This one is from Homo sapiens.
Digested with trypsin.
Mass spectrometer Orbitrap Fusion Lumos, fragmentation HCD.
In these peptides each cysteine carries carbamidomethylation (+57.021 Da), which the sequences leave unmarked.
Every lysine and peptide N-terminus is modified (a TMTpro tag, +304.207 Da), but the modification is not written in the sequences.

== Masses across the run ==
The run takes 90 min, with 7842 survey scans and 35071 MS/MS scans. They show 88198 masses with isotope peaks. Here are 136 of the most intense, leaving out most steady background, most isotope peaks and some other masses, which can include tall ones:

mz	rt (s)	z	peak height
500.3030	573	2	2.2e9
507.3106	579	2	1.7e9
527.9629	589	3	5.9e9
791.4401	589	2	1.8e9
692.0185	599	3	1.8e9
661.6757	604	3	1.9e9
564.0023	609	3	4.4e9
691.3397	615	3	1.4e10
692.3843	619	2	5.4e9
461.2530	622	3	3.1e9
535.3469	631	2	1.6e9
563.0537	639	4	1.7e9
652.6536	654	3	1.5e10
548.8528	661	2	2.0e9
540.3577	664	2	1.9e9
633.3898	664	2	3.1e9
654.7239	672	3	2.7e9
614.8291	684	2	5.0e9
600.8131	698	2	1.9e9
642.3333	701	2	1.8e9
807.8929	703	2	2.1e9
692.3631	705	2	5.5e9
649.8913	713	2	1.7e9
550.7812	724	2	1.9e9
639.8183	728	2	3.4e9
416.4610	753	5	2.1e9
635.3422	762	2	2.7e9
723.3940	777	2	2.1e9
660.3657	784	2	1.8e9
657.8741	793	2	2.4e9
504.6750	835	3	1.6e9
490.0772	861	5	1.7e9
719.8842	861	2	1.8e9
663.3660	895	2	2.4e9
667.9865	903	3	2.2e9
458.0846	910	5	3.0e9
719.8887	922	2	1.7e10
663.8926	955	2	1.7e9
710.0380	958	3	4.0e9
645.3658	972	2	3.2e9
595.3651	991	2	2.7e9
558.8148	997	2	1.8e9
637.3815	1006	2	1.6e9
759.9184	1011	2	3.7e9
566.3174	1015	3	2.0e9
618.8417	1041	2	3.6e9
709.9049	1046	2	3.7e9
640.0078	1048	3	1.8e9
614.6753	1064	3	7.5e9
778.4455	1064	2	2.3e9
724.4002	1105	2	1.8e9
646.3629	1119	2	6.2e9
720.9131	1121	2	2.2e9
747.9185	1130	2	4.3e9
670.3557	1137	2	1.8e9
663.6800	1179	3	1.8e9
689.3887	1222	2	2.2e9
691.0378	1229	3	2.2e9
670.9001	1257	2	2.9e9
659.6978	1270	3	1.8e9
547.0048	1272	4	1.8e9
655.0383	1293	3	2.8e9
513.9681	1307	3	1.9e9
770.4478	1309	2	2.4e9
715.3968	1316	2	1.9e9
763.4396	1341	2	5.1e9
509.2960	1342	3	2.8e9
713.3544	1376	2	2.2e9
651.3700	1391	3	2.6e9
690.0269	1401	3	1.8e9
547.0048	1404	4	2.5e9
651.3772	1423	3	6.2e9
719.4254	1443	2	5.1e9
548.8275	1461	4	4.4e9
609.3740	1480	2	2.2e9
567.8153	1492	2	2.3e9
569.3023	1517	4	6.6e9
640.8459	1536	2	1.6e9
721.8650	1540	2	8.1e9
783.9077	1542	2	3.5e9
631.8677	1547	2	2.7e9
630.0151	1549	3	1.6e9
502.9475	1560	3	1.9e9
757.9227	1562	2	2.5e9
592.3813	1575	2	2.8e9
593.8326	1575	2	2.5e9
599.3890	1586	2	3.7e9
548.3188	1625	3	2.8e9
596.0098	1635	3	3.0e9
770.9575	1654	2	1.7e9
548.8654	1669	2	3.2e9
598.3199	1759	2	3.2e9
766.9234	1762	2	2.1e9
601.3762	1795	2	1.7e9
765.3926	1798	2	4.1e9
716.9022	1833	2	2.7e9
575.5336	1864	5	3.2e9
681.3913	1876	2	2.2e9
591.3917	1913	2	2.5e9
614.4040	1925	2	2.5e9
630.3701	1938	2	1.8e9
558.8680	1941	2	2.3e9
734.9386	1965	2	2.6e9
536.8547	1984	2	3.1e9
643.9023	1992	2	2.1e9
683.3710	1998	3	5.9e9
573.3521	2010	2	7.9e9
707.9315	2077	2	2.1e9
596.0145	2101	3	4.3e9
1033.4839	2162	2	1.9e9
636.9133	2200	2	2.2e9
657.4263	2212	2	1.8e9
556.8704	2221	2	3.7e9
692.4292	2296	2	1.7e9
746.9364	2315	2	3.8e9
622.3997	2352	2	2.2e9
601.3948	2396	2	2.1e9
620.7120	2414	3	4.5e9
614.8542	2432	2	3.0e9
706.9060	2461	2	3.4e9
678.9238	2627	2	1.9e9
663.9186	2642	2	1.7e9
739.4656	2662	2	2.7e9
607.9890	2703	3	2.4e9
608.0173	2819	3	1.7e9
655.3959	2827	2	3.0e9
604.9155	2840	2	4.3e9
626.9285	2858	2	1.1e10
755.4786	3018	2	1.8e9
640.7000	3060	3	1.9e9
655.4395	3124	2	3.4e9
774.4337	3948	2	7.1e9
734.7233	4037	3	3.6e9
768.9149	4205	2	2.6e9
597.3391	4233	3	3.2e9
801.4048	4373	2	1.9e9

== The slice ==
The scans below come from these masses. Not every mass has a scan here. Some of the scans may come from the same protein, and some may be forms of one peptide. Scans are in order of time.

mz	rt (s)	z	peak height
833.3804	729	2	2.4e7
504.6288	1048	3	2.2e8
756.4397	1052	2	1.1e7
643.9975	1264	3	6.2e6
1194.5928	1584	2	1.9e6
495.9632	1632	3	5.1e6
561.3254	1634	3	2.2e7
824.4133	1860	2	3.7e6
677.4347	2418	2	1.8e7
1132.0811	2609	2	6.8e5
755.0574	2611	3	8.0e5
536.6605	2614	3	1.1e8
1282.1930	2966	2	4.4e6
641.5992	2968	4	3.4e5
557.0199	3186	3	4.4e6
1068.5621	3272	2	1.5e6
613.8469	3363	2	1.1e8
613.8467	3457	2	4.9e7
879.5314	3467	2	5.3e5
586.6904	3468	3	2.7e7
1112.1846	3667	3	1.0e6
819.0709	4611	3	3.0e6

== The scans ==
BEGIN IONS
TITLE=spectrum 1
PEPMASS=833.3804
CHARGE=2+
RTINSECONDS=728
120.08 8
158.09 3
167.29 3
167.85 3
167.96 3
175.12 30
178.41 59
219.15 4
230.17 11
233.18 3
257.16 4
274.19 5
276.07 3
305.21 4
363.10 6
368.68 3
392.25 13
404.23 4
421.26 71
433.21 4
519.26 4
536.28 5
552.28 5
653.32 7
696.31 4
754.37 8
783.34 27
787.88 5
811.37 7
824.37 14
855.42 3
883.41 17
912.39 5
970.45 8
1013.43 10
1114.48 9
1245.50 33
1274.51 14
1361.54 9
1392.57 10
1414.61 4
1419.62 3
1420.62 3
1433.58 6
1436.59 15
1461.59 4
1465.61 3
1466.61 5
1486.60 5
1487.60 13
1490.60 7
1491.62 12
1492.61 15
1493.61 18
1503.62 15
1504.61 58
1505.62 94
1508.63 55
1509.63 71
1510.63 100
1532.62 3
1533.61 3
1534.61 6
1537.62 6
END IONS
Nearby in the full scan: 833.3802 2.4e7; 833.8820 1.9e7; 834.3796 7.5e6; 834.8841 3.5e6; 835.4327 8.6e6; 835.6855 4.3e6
Assignment: SCTTESCDFVR [secure]
Protein: Carnitine O-palmitoyltransferase 1, liver isoform (CPT1A, P50416)
Peak annotations: 120.08 (immonium F) | 158.09 (y1-17) | 175.12 (y1) | 257.16 (y2-17) | 274.19 (y2) | 305.21 (intact tag) | 363.10 (SCD internal) | 392.25 (b1) | 404.23 (y3-17) | 421.26 (y3) | 519.26 (y4-17) | 536.28 (y4) | 552.28 (b2) | 653.32 (b3) | 696.31 (y5) | 754.37 (b4) | 783.34 (y6) | 824.37 (precursor-18^2) | 855.42 (a5) | 883.41 (b5) | 912.39 (y7) | 970.45 (b6) | 1013.43 (y8) | 1114.48 (y9) | 1245.50 (b8) | 1274.51 (y10) | 1392.57 (b9)

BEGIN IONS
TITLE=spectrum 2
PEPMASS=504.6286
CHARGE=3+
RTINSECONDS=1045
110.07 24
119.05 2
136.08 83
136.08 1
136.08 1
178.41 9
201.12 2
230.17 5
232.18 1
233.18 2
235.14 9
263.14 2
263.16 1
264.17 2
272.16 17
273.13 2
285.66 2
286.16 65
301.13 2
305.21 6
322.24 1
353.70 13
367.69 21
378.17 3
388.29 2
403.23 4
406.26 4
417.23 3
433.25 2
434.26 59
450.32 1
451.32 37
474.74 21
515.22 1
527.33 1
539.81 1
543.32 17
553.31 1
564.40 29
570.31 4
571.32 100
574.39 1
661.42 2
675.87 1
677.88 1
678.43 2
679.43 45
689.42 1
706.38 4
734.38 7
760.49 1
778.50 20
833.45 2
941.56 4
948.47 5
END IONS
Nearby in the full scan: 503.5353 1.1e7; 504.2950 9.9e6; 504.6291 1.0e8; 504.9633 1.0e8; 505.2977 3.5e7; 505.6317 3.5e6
Assignment: EHYVDLK [secure]
Protein: Isoform 3 of Nucleoside diphosphate kinase B (NME2, P22392-2) (or a close relative)
Peak annotations: 110.07 (immonium H) | 136.08 (immonium Y) | 235.14 (YV-28 internal) | 263.14 (YV internal) | 273.13 (HY-28 internal) | 286.16 (b2^2) | 301.13 (HY internal) | 305.21 (intact tag) | 367.69 (b3^2) | 378.17 (YVD internal) | 406.26 (a1) | 417.23 (b4^2) | 434.26 (b1) | 451.32 (y1) | 474.74 (b5^2) | 515.22 (HYVD internal) | 539.81 (y6^2) | 543.32 (a2) | 553.31 (b2-18) | 564.40 (y2) | 571.32 (b2) | 661.42 (y3-18) | 679.43 (y3) | 706.38 (a3) | 734.38 (b3) | 760.49 (y4-18) | 778.50 (y4) | 833.45 (b4) | 941.56 (y5) | 948.47 (b5)

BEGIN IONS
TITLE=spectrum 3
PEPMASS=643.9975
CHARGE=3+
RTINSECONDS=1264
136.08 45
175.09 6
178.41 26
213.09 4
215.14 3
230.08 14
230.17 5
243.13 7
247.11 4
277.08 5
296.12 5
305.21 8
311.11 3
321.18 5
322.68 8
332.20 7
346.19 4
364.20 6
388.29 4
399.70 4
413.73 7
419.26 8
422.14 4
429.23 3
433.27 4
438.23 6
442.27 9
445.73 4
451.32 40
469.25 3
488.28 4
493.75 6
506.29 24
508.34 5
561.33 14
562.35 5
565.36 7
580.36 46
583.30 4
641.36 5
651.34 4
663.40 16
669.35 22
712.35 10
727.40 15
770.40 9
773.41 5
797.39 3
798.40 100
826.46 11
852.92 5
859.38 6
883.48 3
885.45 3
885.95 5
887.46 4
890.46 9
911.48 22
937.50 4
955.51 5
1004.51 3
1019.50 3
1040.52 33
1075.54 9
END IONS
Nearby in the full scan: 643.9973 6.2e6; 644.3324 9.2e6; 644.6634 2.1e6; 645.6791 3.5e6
Assignment: NSYEIEYM[Oxidation]EK [secure]
Protein: Transforming acidic coiled-coil-containing protein 2 (TACC2, O95359)
Peak annotations: 136.08 (immonium Y) | 215.14 (EI-28 internal) | 243.13 (EI internal) | 277.08 (M[Oxidation]E internal) | 305.21 (intact tag) | 311.11 (YM[Oxidation] internal) | 332.20 (y3-64^2) | 364.20 (y3^2) | 413.73 (y4-64^2) | 419.26 (b1) | 445.73 (y4^2) | 451.32 (y1) | 488.28 (b2-18) | 506.29 (b2) | 562.35 (y2-18) | 580.36 (y2) | 641.36 (a3) | 651.34 (b3-18) | 663.40 (y3-64) | 669.35 (b3) | 727.40 (y3) | 770.40 (a4) | 798.40 (b4) | 826.46 (y4-64) | 883.48 (a5) | 890.46 (y4) | 911.48 (b5) | 955.51 (y5-64) | 1019.50 (y5) | 1040.52 (b6)

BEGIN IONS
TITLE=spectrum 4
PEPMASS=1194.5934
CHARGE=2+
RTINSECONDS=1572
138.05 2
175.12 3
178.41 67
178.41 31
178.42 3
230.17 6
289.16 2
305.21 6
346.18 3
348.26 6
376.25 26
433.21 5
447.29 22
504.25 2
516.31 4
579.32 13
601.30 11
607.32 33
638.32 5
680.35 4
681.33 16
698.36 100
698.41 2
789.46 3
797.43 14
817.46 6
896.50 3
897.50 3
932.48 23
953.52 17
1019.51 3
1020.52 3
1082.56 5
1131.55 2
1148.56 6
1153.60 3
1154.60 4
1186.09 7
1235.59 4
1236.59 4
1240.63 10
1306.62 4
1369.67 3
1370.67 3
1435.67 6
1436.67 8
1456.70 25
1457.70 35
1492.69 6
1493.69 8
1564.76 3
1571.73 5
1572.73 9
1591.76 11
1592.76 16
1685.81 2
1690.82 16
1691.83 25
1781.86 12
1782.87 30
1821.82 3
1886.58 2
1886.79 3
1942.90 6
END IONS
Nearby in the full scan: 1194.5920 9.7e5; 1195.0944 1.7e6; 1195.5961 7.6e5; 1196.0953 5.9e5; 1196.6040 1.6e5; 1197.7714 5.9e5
Assignment: AACPLDSESAEGVVPPASGGGR [secure]
Protein: Transforming acidic coiled-coil-containing protein 2 (TACC2, O95359)
Peak annotations: 175.12 (y1) | 289.16 (y3) | 305.21 (intact tag) | 346.18 (y4) | 348.26 (a1) | 376.25 (b1) | 433.21 (y5) | 447.29 (b2) | 504.25 (y6) | 579.32 (a3) | 601.30 (y7) | 607.32 (b3) | 680.35 (y8-18) | 681.33 (y8-17) | 698.36 (y8) | 789.46 (a5) | 797.43 (y9) | 817.46 (b5) | 896.50 (y10) | 897.50 (y10 13C) | 932.48 (b6) | 953.52 (y11) | 1019.51 (b7) | 1020.52 (b7 13C) | 1082.56 (y12) | 1148.56 (b8) | 1153.60 (y13) | 1154.60 (y13 13C) | 1235.59 (b9) | 1236.59 (b9 13C) | 1240.63 (y14) | 1306.62 (b10) | 1369.67 (y15) | 1370.67 (y15 13C) | 1435.67 (b11) | 1436.67 (b11 13C) | 1456.70 (y16) | 1457.70 (y16 13C) | 1492.69 (b12) | 1493.69 (b12 13C) | 1571.73 (y17) | 1572.73 (y17 13C) | 1591.76 (b13) | 1592.76 (b13 13C) | 1690.82 (b14) | 1691.83 (b14 13C) | 1781.86 (y19)

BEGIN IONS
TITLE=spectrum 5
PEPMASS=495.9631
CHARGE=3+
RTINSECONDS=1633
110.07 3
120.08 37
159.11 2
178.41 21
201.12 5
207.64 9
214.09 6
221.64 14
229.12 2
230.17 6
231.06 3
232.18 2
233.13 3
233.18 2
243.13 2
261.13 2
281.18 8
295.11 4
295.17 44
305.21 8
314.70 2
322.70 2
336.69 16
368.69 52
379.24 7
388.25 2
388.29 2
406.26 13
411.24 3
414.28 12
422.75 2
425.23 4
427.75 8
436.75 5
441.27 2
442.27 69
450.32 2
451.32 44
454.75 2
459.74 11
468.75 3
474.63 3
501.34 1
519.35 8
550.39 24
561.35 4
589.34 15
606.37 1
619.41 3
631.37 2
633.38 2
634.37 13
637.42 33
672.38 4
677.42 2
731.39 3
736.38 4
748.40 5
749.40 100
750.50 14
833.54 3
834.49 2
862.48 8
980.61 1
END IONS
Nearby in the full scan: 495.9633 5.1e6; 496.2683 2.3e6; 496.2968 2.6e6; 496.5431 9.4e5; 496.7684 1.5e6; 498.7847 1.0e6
Assignment: HFM[Oxidation]LSVK [secure]
Protein: Recombining binding protein suppressor of hairless (RBPJ, Q06330)
Peak annotations: 110.07 (immonium H) | 120.08 (immonium F) | 201.12 (LS internal) | 221.64 (b1^2) | 233.13 (M[Oxidation]L-28 internal) | 261.13 (M[Oxidation]L internal) | 295.11 (FM[Oxidation] internal) | 295.17 (b2^2) | 305.21 (intact tag) | 368.69 (b3^2) | 414.28 (a1) | 425.23 (b4^2) | 442.27 (b1) | 451.32 (y1) | 459.74 (b5-18^2) | 468.75 (b5^2) | 474.63 (precursor-64^3) | 550.39 (y2) | 561.35 (a2) | 589.34 (b2) | 619.41 (y3-18) | 637.42 (y3) | 672.38 (b3-64) | 736.38 (b3) | 750.50 (y4) | 833.54 (y5-64) | 980.61 (y6-64)

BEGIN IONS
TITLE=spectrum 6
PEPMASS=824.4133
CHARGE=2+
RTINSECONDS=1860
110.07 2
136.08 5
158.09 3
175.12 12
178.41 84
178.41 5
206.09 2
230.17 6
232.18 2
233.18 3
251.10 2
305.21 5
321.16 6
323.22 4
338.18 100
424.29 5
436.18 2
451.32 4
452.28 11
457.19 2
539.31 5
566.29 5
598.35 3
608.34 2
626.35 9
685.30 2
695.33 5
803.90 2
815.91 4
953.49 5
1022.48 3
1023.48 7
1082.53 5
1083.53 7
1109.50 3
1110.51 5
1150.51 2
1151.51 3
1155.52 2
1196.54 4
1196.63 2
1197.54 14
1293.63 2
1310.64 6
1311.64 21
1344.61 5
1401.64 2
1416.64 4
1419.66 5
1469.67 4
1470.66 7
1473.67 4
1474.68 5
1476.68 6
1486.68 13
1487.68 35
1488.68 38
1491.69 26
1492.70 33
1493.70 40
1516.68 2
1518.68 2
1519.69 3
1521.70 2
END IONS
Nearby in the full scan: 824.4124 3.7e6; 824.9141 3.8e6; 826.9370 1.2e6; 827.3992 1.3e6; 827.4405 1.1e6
Assignment: FSSPTEELDYR [secure]
Protein: Transforming acidic coiled-coil-containing protein 2 (TACC2, O95359)
Peak annotations: 136.08 (immonium Y) | 158.09 (y1-17) | 175.12 (y1) | 305.21 (intact tag) | 321.16 (y2-17) | 338.18 (y2) | 424.29 (a1) | 436.18 (y3-17) | 452.28 (b1) | 457.19 (PTEE internal) | 539.31 (b2) | 566.29 (y4) | 598.35 (a3) | 608.34 (b3-18) | 626.35 (b3) | 685.30 (PTEELD internal) | 695.33 (y5) | 953.49 (b6) | 1022.48 (y8) | 1082.53 (b7) | 1109.50 (y9) | 1196.54 (y10) | 1310.64 (b9)

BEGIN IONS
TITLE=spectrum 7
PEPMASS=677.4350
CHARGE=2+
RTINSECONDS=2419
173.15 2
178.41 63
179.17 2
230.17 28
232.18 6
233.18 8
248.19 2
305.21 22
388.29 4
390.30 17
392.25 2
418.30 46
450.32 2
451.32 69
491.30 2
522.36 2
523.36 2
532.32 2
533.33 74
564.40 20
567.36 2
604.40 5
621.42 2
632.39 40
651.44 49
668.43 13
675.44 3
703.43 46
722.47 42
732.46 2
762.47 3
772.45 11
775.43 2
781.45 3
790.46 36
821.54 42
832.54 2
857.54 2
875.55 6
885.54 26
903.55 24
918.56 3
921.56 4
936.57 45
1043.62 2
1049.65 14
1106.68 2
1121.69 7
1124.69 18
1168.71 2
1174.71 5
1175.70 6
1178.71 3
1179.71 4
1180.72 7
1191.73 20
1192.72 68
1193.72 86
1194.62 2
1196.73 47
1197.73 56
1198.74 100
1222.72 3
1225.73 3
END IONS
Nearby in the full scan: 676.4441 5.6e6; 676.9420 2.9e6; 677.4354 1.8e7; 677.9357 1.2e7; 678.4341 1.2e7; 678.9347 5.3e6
Assignment: IDVASIK [secure]
Protein: KRR1 small subunit processome component homolog (KRR1, Q13601)
Peak annotations: 305.21 (intact tag) | 390.30 (a1) | 418.30 (b1) | 451.32 (y1) | 533.33 (b2) | 564.40 (y2) | 604.40 (a3) | 632.39 (b3) | 651.44 (y3) | 668.43 (precursor-18^2) | 675.44 (a4) | 703.43 (b4) | 722.47 (y4) | 762.47 (a5) | 772.45 (b5-18) | 790.46 (b5) | 821.54 (y5) | 875.55 (a6) | 885.54 (b6-18) | 903.55 (b6) | 918.56 (y6-18) | 936.57 (y6)

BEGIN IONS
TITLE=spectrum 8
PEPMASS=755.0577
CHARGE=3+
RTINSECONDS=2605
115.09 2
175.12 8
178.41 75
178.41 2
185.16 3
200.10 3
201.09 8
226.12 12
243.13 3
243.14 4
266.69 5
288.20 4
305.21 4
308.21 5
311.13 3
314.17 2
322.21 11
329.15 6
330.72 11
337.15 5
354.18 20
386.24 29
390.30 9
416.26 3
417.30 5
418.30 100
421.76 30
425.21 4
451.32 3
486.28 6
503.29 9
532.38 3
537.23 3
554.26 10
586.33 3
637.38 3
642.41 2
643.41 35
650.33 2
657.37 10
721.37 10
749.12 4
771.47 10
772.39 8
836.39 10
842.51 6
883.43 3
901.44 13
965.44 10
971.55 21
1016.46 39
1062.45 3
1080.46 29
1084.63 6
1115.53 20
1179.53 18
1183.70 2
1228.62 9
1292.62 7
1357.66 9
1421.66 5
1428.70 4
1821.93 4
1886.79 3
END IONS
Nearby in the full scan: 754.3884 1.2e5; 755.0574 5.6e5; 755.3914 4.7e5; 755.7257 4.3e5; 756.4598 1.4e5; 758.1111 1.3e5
Assignment: IPQQAELVDEDAM[Oxidation]SQIR [secure]
Protein: Katanin p80 WD40 repeat-containing subunit B1 (KATNB1, Q9BVA0)
Peak annotations: 175.12 (y1) | 200.10 (QA internal) | 201.09 (AE internal) | 226.12 (PQ internal) | 243.13 (EL internal) | 243.14 (y4-18^2) | 288.20 (y2) | 305.21 (intact tag) | 311.13 (QAE-18 internal) | 314.17 (AEL internal) | 329.15 (QAE internal) | 354.18 (PQQ internal) | 390.30 (a1) | 416.26 (y3) | 418.30 (b1) | 425.21 (PQQA internal) | 503.29 (y4) | 554.26 (PQQAE internal) | 586.33 (y5-64) | 643.41 (b3) | 650.33 (y5) | 657.37 (y6-64) | 721.37 (y6) | 771.47 (b4) | 772.39 (y7-64) | 836.39 (y7) | 842.51 (b5) | 901.44 (y8-64) | 965.44 (y8) | 971.55 (b6) | 1016.46 (y9-64) | 1062.45 (y9-18) | 1080.46 (y9) | 1084.63 (b7) | 1115.53 (y10-64) | 1179.53 (y10) | 1183.70 (b8) | 1228.62 (y11-64) | 1292.62 (y11) | 1357.66 (y12-64) | 1421.66 (y12) | 1428.70 (y13-64)

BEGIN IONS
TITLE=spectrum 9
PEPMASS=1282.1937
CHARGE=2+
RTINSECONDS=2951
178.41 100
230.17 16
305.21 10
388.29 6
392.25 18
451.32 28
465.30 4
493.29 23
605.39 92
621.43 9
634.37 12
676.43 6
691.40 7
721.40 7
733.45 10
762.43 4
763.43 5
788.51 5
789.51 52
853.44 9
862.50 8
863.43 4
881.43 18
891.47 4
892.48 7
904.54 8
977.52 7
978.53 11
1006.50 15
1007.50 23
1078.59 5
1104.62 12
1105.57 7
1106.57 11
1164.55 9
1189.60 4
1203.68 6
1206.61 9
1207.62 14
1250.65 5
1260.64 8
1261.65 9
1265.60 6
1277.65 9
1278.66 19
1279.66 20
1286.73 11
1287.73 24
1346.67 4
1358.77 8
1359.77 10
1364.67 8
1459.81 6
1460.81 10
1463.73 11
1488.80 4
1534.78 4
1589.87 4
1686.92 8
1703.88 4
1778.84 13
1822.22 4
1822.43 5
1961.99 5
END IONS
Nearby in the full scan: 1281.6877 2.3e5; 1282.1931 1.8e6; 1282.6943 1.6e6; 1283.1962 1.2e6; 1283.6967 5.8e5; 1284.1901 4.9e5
Assignment: STPTAEDVTAPLVDEGAPGK [secure]
Protein: Microtubule-associated protein tau (MAPT, P10636)
Peak annotations: 305.21 (intact tag) | 392.25 (b1) | 451.32 (y1) | 465.30 (a2) | 493.29 (b2) | 605.39 (y3) | 676.43 (y4) | 691.40 (b4) | 733.45 (y5) | 762.43 (b5) | 862.50 (y6) | 891.47 (b6) | 892.48 (y15-18^2) | 977.52 (y7) | 1006.50 (b7) | 1105.57 (b8) | 1206.61 (b9) | 1207.62 (b9 13C) | 1277.65 (b10) | 1286.73 (y10)

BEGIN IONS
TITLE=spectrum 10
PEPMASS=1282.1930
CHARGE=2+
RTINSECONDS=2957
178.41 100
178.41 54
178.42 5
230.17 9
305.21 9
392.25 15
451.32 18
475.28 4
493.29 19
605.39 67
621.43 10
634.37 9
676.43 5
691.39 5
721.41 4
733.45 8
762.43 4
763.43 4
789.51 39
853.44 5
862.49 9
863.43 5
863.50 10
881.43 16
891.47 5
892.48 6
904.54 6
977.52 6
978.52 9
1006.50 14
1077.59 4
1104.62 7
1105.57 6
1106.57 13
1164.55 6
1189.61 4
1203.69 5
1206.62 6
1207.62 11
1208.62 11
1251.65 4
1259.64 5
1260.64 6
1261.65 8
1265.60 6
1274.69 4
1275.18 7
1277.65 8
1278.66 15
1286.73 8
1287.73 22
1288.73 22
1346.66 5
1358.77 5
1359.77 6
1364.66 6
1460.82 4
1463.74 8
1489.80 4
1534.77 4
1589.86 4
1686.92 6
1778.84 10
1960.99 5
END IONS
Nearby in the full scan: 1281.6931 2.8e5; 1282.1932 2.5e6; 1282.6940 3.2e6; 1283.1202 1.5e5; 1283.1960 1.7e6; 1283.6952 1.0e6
The same precursor as scan 9 and at about the same time. Shared peaks include scan 9's b10, y1, y3, y4, y5, y6, y7 and y10.
Assignment: STPTAEDVTAPLVDEGAPGK [secure]
Protein: Microtubule-associated protein tau (MAPT, P10636)
Peak annotations: 305.21 (intact tag) | 392.25 (b1) | 451.32 (y1) | 475.28 (b2-18) | 493.29 (b2) | 605.39 (y3) | 676.43 (y4) | 691.39 (b4) | 733.45 (y5) | 762.43 (b5) | 862.49 (y6) | 891.47 (b6) | 892.48 (y15-18^2) | 977.52 (y7) | 978.52 (y17-18^2) | 1006.50 (b7) | 1105.57 (b8) | 1206.62 (b9) | 1259.64 (b10-18) | 1260.64 (b10-18 13C) | 1261.65 (b10-18 13C2) | 1277.65 (b10) | 1286.73 (y10)

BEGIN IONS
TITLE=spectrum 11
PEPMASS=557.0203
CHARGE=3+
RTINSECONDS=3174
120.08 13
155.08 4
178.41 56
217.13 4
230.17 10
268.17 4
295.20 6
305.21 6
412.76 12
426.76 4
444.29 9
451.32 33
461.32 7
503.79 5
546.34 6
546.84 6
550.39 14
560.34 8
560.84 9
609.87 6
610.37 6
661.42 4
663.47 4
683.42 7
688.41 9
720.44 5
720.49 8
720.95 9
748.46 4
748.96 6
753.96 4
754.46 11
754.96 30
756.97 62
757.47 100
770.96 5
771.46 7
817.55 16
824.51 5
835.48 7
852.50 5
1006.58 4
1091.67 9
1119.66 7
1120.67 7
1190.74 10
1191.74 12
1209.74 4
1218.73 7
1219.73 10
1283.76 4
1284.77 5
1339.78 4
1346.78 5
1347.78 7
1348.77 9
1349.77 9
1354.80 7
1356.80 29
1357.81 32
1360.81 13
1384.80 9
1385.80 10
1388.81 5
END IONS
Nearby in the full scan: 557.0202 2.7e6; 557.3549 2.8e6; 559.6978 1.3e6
Assignment: RPFFPGLVK [secure]
Protein: Isoform 3 of Nucleoside diphosphate kinase B (NME2, P22392-2) (or a close relative)
Peak annotations: 120.08 (immonium F) | 268.17 (PGL internal) | 305.21 (intact tag) | 426.76 (b4^2) | 451.32 (y1) | 461.32 (b1) | 503.79 (b6^2) | 550.39 (y2) | 560.34 (b7^2) | 560.84 (b7^2 13C) | 609.87 (b8^2) | 610.37 (b8^2 13C) | 663.47 (y3) | 688.41 (b3-17) | 720.49 (y4) | 817.55 (y5) | 824.51 (a4) | 835.48 (b4-17) | 852.50 (b4) | 1006.58 (b6) | 1091.67 (a7) | 1119.66 (b7) | 1120.67 (b7 13C) | 1190.74 (a8) | 1191.74 (a8 13C) | 1218.73 (b8) | 1219.73 (b8 13C)

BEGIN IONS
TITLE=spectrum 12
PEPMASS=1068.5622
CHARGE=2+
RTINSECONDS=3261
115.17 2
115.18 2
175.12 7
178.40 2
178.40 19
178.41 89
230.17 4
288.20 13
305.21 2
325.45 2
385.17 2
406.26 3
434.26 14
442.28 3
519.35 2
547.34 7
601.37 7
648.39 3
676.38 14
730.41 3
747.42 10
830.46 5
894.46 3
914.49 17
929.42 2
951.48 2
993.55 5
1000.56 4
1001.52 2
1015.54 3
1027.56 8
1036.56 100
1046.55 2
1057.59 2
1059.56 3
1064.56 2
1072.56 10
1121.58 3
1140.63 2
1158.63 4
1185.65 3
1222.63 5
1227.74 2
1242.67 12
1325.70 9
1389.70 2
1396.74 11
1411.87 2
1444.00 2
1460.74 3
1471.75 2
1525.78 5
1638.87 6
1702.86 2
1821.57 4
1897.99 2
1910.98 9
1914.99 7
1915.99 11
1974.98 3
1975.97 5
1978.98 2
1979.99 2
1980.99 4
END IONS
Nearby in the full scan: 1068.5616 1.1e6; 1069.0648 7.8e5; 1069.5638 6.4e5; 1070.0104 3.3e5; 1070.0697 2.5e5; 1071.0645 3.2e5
Assignment: ELEAM[Oxidation]GLGTPSEAIEIR [secure]
Protein: a variant or close relative of Transforming acidic coiled-coil-containing protein 2 (TACC2, O95359)
Peak annotations: 175.12 (y1) | 288.20 (y2) | 305.21 (intact tag) | 385.17 (PSEA internal) | 406.26 (a1) | 434.26 (b1) | 519.35 (a2) | 547.34 (b2) | 601.37 (y5) | 648.39 (a3) | 676.38 (b3) | 730.41 (y6) | 747.42 (b4) | 830.46 (b5-64) | 894.46 (b5) | 914.49 (y8) | 951.48 (b6) | 1000.56 (b7-64) | 1015.54 (y9) | 1036.56 (a7) | 1046.55 (b7-18) | 1057.59 (b8-64) | 1059.56 (precursor-18^2) | 1064.56 (b7) | 1072.56 (y10) | 1121.58 (b8) | 1158.63 (b9-64) | 1185.65 (y11) | 1222.63 (b9) | 1242.67 (y12) | 1325.70 (y13-64) | 1389.70 (y13) | 1396.74 (y14-64) | 1460.74 (y14) | 1471.75 (b12-64) | 1525.78 (y15-64) | 1638.87 (y16-64) | 1702.86 (y16)

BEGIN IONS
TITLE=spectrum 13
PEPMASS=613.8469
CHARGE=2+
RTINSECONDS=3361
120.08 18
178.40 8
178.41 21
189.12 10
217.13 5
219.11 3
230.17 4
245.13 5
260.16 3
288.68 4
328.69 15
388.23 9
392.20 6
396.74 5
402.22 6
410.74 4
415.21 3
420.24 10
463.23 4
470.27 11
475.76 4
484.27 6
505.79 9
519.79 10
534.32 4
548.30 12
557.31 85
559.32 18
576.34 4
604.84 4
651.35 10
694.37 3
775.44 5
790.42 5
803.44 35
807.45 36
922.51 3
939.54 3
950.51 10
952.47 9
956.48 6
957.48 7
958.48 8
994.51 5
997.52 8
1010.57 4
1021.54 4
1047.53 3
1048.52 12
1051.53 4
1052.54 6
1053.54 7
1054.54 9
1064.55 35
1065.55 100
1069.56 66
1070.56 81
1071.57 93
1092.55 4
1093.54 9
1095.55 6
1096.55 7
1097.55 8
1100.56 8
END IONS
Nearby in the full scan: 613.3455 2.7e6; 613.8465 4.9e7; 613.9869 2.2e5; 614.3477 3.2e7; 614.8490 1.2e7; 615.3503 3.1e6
Assignment: DRPFFAGL [secure]
Protein: Isoform 3 of Nucleoside diphosphate kinase B (NME2, P22392-2) (or a close relative)
Peak annotations: 120.08 (immonium F) | 189.12 (y2) | 260.16 (y3) | 392.20 (PFF internal) | 402.22 (b4-17^2) | 410.74 (b4^2) | 420.24 (b1) | 463.23 (PFFA internal) | 475.76 (b5-17^2) | 484.27 (b5^2) | 519.79 (b6^2) | 548.30 (b7^2) | 559.32 (b2-17) | 576.34 (b2) | 604.84 (precursor-18^2) | 651.35 (y6) | 790.42 (y7-17) | 803.44 (b4-17) | 807.45 (y7) | 950.51 (b5-17) | 1021.54 (b6-17)

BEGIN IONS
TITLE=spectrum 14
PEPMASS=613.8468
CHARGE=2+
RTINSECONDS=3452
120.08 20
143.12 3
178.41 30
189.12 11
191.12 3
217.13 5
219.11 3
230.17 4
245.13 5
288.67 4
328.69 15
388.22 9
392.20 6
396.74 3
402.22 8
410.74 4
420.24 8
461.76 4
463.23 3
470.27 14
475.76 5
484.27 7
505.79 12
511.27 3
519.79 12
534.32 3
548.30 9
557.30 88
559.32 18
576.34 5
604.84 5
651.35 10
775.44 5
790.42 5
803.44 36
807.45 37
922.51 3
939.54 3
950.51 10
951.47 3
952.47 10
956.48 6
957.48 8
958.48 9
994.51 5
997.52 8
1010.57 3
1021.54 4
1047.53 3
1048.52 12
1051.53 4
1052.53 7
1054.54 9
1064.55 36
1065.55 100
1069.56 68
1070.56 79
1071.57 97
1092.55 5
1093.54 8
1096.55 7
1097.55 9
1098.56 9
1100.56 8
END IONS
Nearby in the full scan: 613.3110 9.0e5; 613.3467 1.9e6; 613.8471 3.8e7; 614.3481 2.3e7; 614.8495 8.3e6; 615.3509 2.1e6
The same precursor as scan 13, but 2 min later. Shared peaks include that scan's b2, b4^2, b5^2, b6^2, b7^2, y2, y6 and y7.
Assignment: DRPFFAGL [secure]
Protein: Isoform 3 of Nucleoside diphosphate kinase B (NME2, P22392-2) (or a close relative)
Peak annotations: 120.08 (immonium F) | 189.12 (y2) | 392.20 (PFF internal) | 402.22 (b4-17^2) | 410.74 (b4^2) | 420.24 (b1) | 463.23 (PFFA internal) | 475.76 (b5-17^2) | 484.27 (b5^2) | 511.27 (b6-17^2) | 519.79 (b6^2) | 548.30 (b7^2) | 559.32 (b2-17) | 576.34 (b2) | 604.84 (precursor-18^2) | 651.35 (y6) | 790.42 (y7-17) | 803.44 (b4-17) | 807.45 (y7) | 950.51 (b5-17) | 1021.54 (b6-17)

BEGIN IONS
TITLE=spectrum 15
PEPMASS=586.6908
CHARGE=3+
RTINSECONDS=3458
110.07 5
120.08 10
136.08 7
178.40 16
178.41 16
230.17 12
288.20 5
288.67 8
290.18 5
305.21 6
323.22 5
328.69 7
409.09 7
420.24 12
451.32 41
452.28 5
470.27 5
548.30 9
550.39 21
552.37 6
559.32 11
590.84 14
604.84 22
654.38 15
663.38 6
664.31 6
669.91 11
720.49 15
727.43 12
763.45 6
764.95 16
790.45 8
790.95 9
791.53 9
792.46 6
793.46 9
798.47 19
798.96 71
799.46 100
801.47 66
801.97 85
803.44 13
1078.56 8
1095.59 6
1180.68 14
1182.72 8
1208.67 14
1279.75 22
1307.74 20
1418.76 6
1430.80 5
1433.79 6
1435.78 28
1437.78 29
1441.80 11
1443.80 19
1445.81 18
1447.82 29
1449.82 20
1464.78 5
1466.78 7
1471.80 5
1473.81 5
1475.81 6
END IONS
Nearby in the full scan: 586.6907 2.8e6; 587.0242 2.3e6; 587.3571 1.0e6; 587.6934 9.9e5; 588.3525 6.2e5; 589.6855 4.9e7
Relative to scan 13, the neutral mass is about 531.37 Da heavier. Recurring here: scan 13's b1 and b7^2. Moved by the same mass: that scan's y2 to 720.49 (y4 here), y3 to 791.53 (y5 here), y6 to 1182.72 (y8 here).
Assignment: DRPFFAGLVK [secure]
Protein: Isoform 3 of Nucleoside diphosphate kinase B (NME2, P22392-2) (or a close relative)
Peak annotations: 120.08 (immonium F) | 288.67 (b2^2) | 305.21 (intact tag) | 328.69 (b3-17^2) | 420.24 (b1) | 451.32 (y1) | 548.30 (b7^2) | 550.39 (y2) | 559.32 (b2-17) | 604.84 (b8^2) | 654.38 (b9^2) | 669.91 (y9^2) | 720.49 (y4) | 791.53 (y5) | 803.44 (b4-17) | 1078.56 (b7-17) | 1095.59 (b7) | 1180.68 (a8) | 1182.72 (y8) | 1208.67 (b8) | 1279.75 (a9) | 1307.74 (b9)

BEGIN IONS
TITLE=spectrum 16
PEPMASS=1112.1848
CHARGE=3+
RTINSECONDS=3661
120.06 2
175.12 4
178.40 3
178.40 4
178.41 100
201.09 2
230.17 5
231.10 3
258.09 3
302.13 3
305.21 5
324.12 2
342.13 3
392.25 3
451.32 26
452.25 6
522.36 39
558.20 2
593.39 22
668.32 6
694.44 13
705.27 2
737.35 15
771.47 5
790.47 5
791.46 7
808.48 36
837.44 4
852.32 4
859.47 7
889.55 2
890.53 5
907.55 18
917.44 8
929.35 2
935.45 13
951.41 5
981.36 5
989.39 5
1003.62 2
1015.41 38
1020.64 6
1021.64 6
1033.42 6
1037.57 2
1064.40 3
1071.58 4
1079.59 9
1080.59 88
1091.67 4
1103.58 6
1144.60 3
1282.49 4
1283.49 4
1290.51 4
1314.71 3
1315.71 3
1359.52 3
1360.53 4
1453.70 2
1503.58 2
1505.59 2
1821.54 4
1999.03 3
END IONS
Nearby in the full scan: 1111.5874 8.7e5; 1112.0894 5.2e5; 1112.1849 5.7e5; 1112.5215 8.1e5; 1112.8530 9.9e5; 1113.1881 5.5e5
Assignment: M[Oxidation]SES[Phospho]PTPCSGSSFEETEALVNTAAK [secure]
Protein: Transforming acidic coiled-coil-containing protein 2 (TACC2, O95359)
Peak annotations: 201.09 (EA internal) | 231.10 (ET internal) | 258.09 (PC internal) | 302.13 (TEA internal) | 305.21 (intact tag) | 451.32 (y1) | 452.25 (b1) | 522.36 (y2) | 593.39 (y3) | 668.32 (b3) | 694.44 (y4) | 737.35 (b4-98) | 790.47 (y5-18) | 791.46 (y5-17) | 808.48 (y5) | 889.55 (y6-18) | 890.53 (y6-17) | 907.55 (y6) | 935.45 (b6-98) | 1003.62 (y7-17) | 1015.41 (b6-18) | 1020.64 (y7) | 1021.64 (y7 13C) | 1033.42 (b6) | 1091.67 (y8) | 1290.51 (b8) | 1359.52 (b9-18) | 1360.53 (b9-18 13C) | 1503.58 (b11-18)

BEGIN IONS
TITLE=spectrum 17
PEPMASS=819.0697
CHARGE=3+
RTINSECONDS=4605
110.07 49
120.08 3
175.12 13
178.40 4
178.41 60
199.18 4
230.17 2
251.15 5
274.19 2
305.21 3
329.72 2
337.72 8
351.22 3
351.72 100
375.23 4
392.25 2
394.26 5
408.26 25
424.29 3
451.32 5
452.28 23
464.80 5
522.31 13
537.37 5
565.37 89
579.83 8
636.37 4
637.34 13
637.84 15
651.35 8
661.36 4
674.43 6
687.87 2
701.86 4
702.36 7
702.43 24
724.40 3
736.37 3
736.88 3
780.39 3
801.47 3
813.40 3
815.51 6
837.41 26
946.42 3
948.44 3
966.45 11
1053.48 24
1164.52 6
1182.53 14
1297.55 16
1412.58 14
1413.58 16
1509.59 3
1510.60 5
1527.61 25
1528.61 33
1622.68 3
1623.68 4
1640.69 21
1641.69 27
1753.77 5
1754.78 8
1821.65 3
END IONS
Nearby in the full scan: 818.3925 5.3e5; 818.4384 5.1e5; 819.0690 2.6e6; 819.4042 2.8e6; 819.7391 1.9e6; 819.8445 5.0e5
Assignment: FIHLLDDDESEGEEFTVR [secure]
Protein: Recombining binding protein suppressor of hairless (RBPJ, Q06330)
Peak annotations: 110.07 (immonium H) | 120.08 (immonium F) | 175.12 (y1) | 251.15 (IH internal) | 274.19 (y2) | 305.21 (intact tag) | 351.72 (b3^2) | 375.23 (y3) | 408.26 (b4^2) | 424.29 (a1) | 452.28 (b1) | 464.80 (b5^2) | 537.37 (a2) | 565.37 (b2) | 579.83 (b7^2) | 637.34 (b8^2) | 637.84 (b8^2 13C) | 651.35 (y5) | 674.43 (a3) | 701.86 (b9^2) | 702.43 (b3) | 736.37 (b10-18^2) | 736.88 (b10-18^2 13C) | 780.39 (y6) | 813.40 (precursor-17^3) | 815.51 (b4) | 837.41 (y7) | 948.44 (y8-18) | 966.45 (y8) | 1053.48 (y9) | 1164.52 (y10-18) | 1182.53 (y10) | 1297.55 (y11) | 1412.58 (y12) | 1413.58 (y12 13C) | 1509.59 (y13-18) | 1527.61 (y13) | 1528.61 (y13 13C) | 1622.68 (y14-18) | 1623.68 (y14-18 13C) | 1640.69 (y14) | 1641.69 (y14 13C) | 1753.77 (y15) | 1754.78 (y15 13C)

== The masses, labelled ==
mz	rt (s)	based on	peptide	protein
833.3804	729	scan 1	SCTTESCDFVR	CPT1A
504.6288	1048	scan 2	EHYVDLK	NME2 (or a close relative)
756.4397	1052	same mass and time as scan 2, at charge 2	EHYVDLK	NME2 (or a close relative)
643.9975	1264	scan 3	NSYEIEYM[Oxidation]EK	TACC2
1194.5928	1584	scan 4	AACPLDSESAEGVVPPASGGGR	TACC2
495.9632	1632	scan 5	HFM[Oxidation]LSVK	RBPJ
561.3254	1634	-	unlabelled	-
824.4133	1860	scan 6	FSSPTEELDYR	TACC2
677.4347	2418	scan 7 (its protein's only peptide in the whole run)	IDVASIK	KRR1 (rests on one peptide)
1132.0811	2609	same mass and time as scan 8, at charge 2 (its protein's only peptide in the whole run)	IPQQAELVDEDAM[Oxidation]SQIR	KATNB1 (rests on one peptide)
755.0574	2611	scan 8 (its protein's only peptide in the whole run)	IPQQAELVDEDAM[Oxidation]SQIR	KATNB1 (rests on one peptide)
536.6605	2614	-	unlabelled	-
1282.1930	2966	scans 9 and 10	STPTAEDVTAPLVDEGAPGK	MAPT
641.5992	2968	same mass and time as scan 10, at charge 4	STPTAEDVTAPLVDEGAPGK	MAPT
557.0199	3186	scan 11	RPFFPGLVK	NME2 (or a close relative)
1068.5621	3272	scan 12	ELEAM[Oxidation]GLGTPSEAIEIR	a variant or close relative of TACC2
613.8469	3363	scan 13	DRPFFAGL	NME2 (or a close relative)
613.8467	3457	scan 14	DRPFFAGL	NME2 (or a close relative)
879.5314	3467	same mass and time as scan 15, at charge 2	DRPFFAGLVK	NME2 (or a close relative)
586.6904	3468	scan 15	DRPFFAGLVK	NME2 (or a close relative)
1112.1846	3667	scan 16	M[Oxidation]SES[Phospho]PTPCSGSSFEETEALVNTAAK	TACC2
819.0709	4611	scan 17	FIHLLDDDESEGEEFTVR	RBPJ

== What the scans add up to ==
- Scans 2, 11, 13, 14 and 15: 4 peptides of Isoform 3 of Nucleoside diphosphate kinase B (NME2, P22392-2). These scans cover residues 50-66 and 173-181 of its 267 residues. Each could also come from a close relative.
- Scans 3, 4, 6, 12 and 16: 5 peptides of Transforming acidic coiled-coil-containing protein 2 (TACC2, O95359) or of its close relatives.
- Scans 5 and 17: 2 peptides of Recombining binding protein suppressor of hairless (RBPJ, Q06330). These scans cover residues 138-144 and 221-238 of its 500 residues.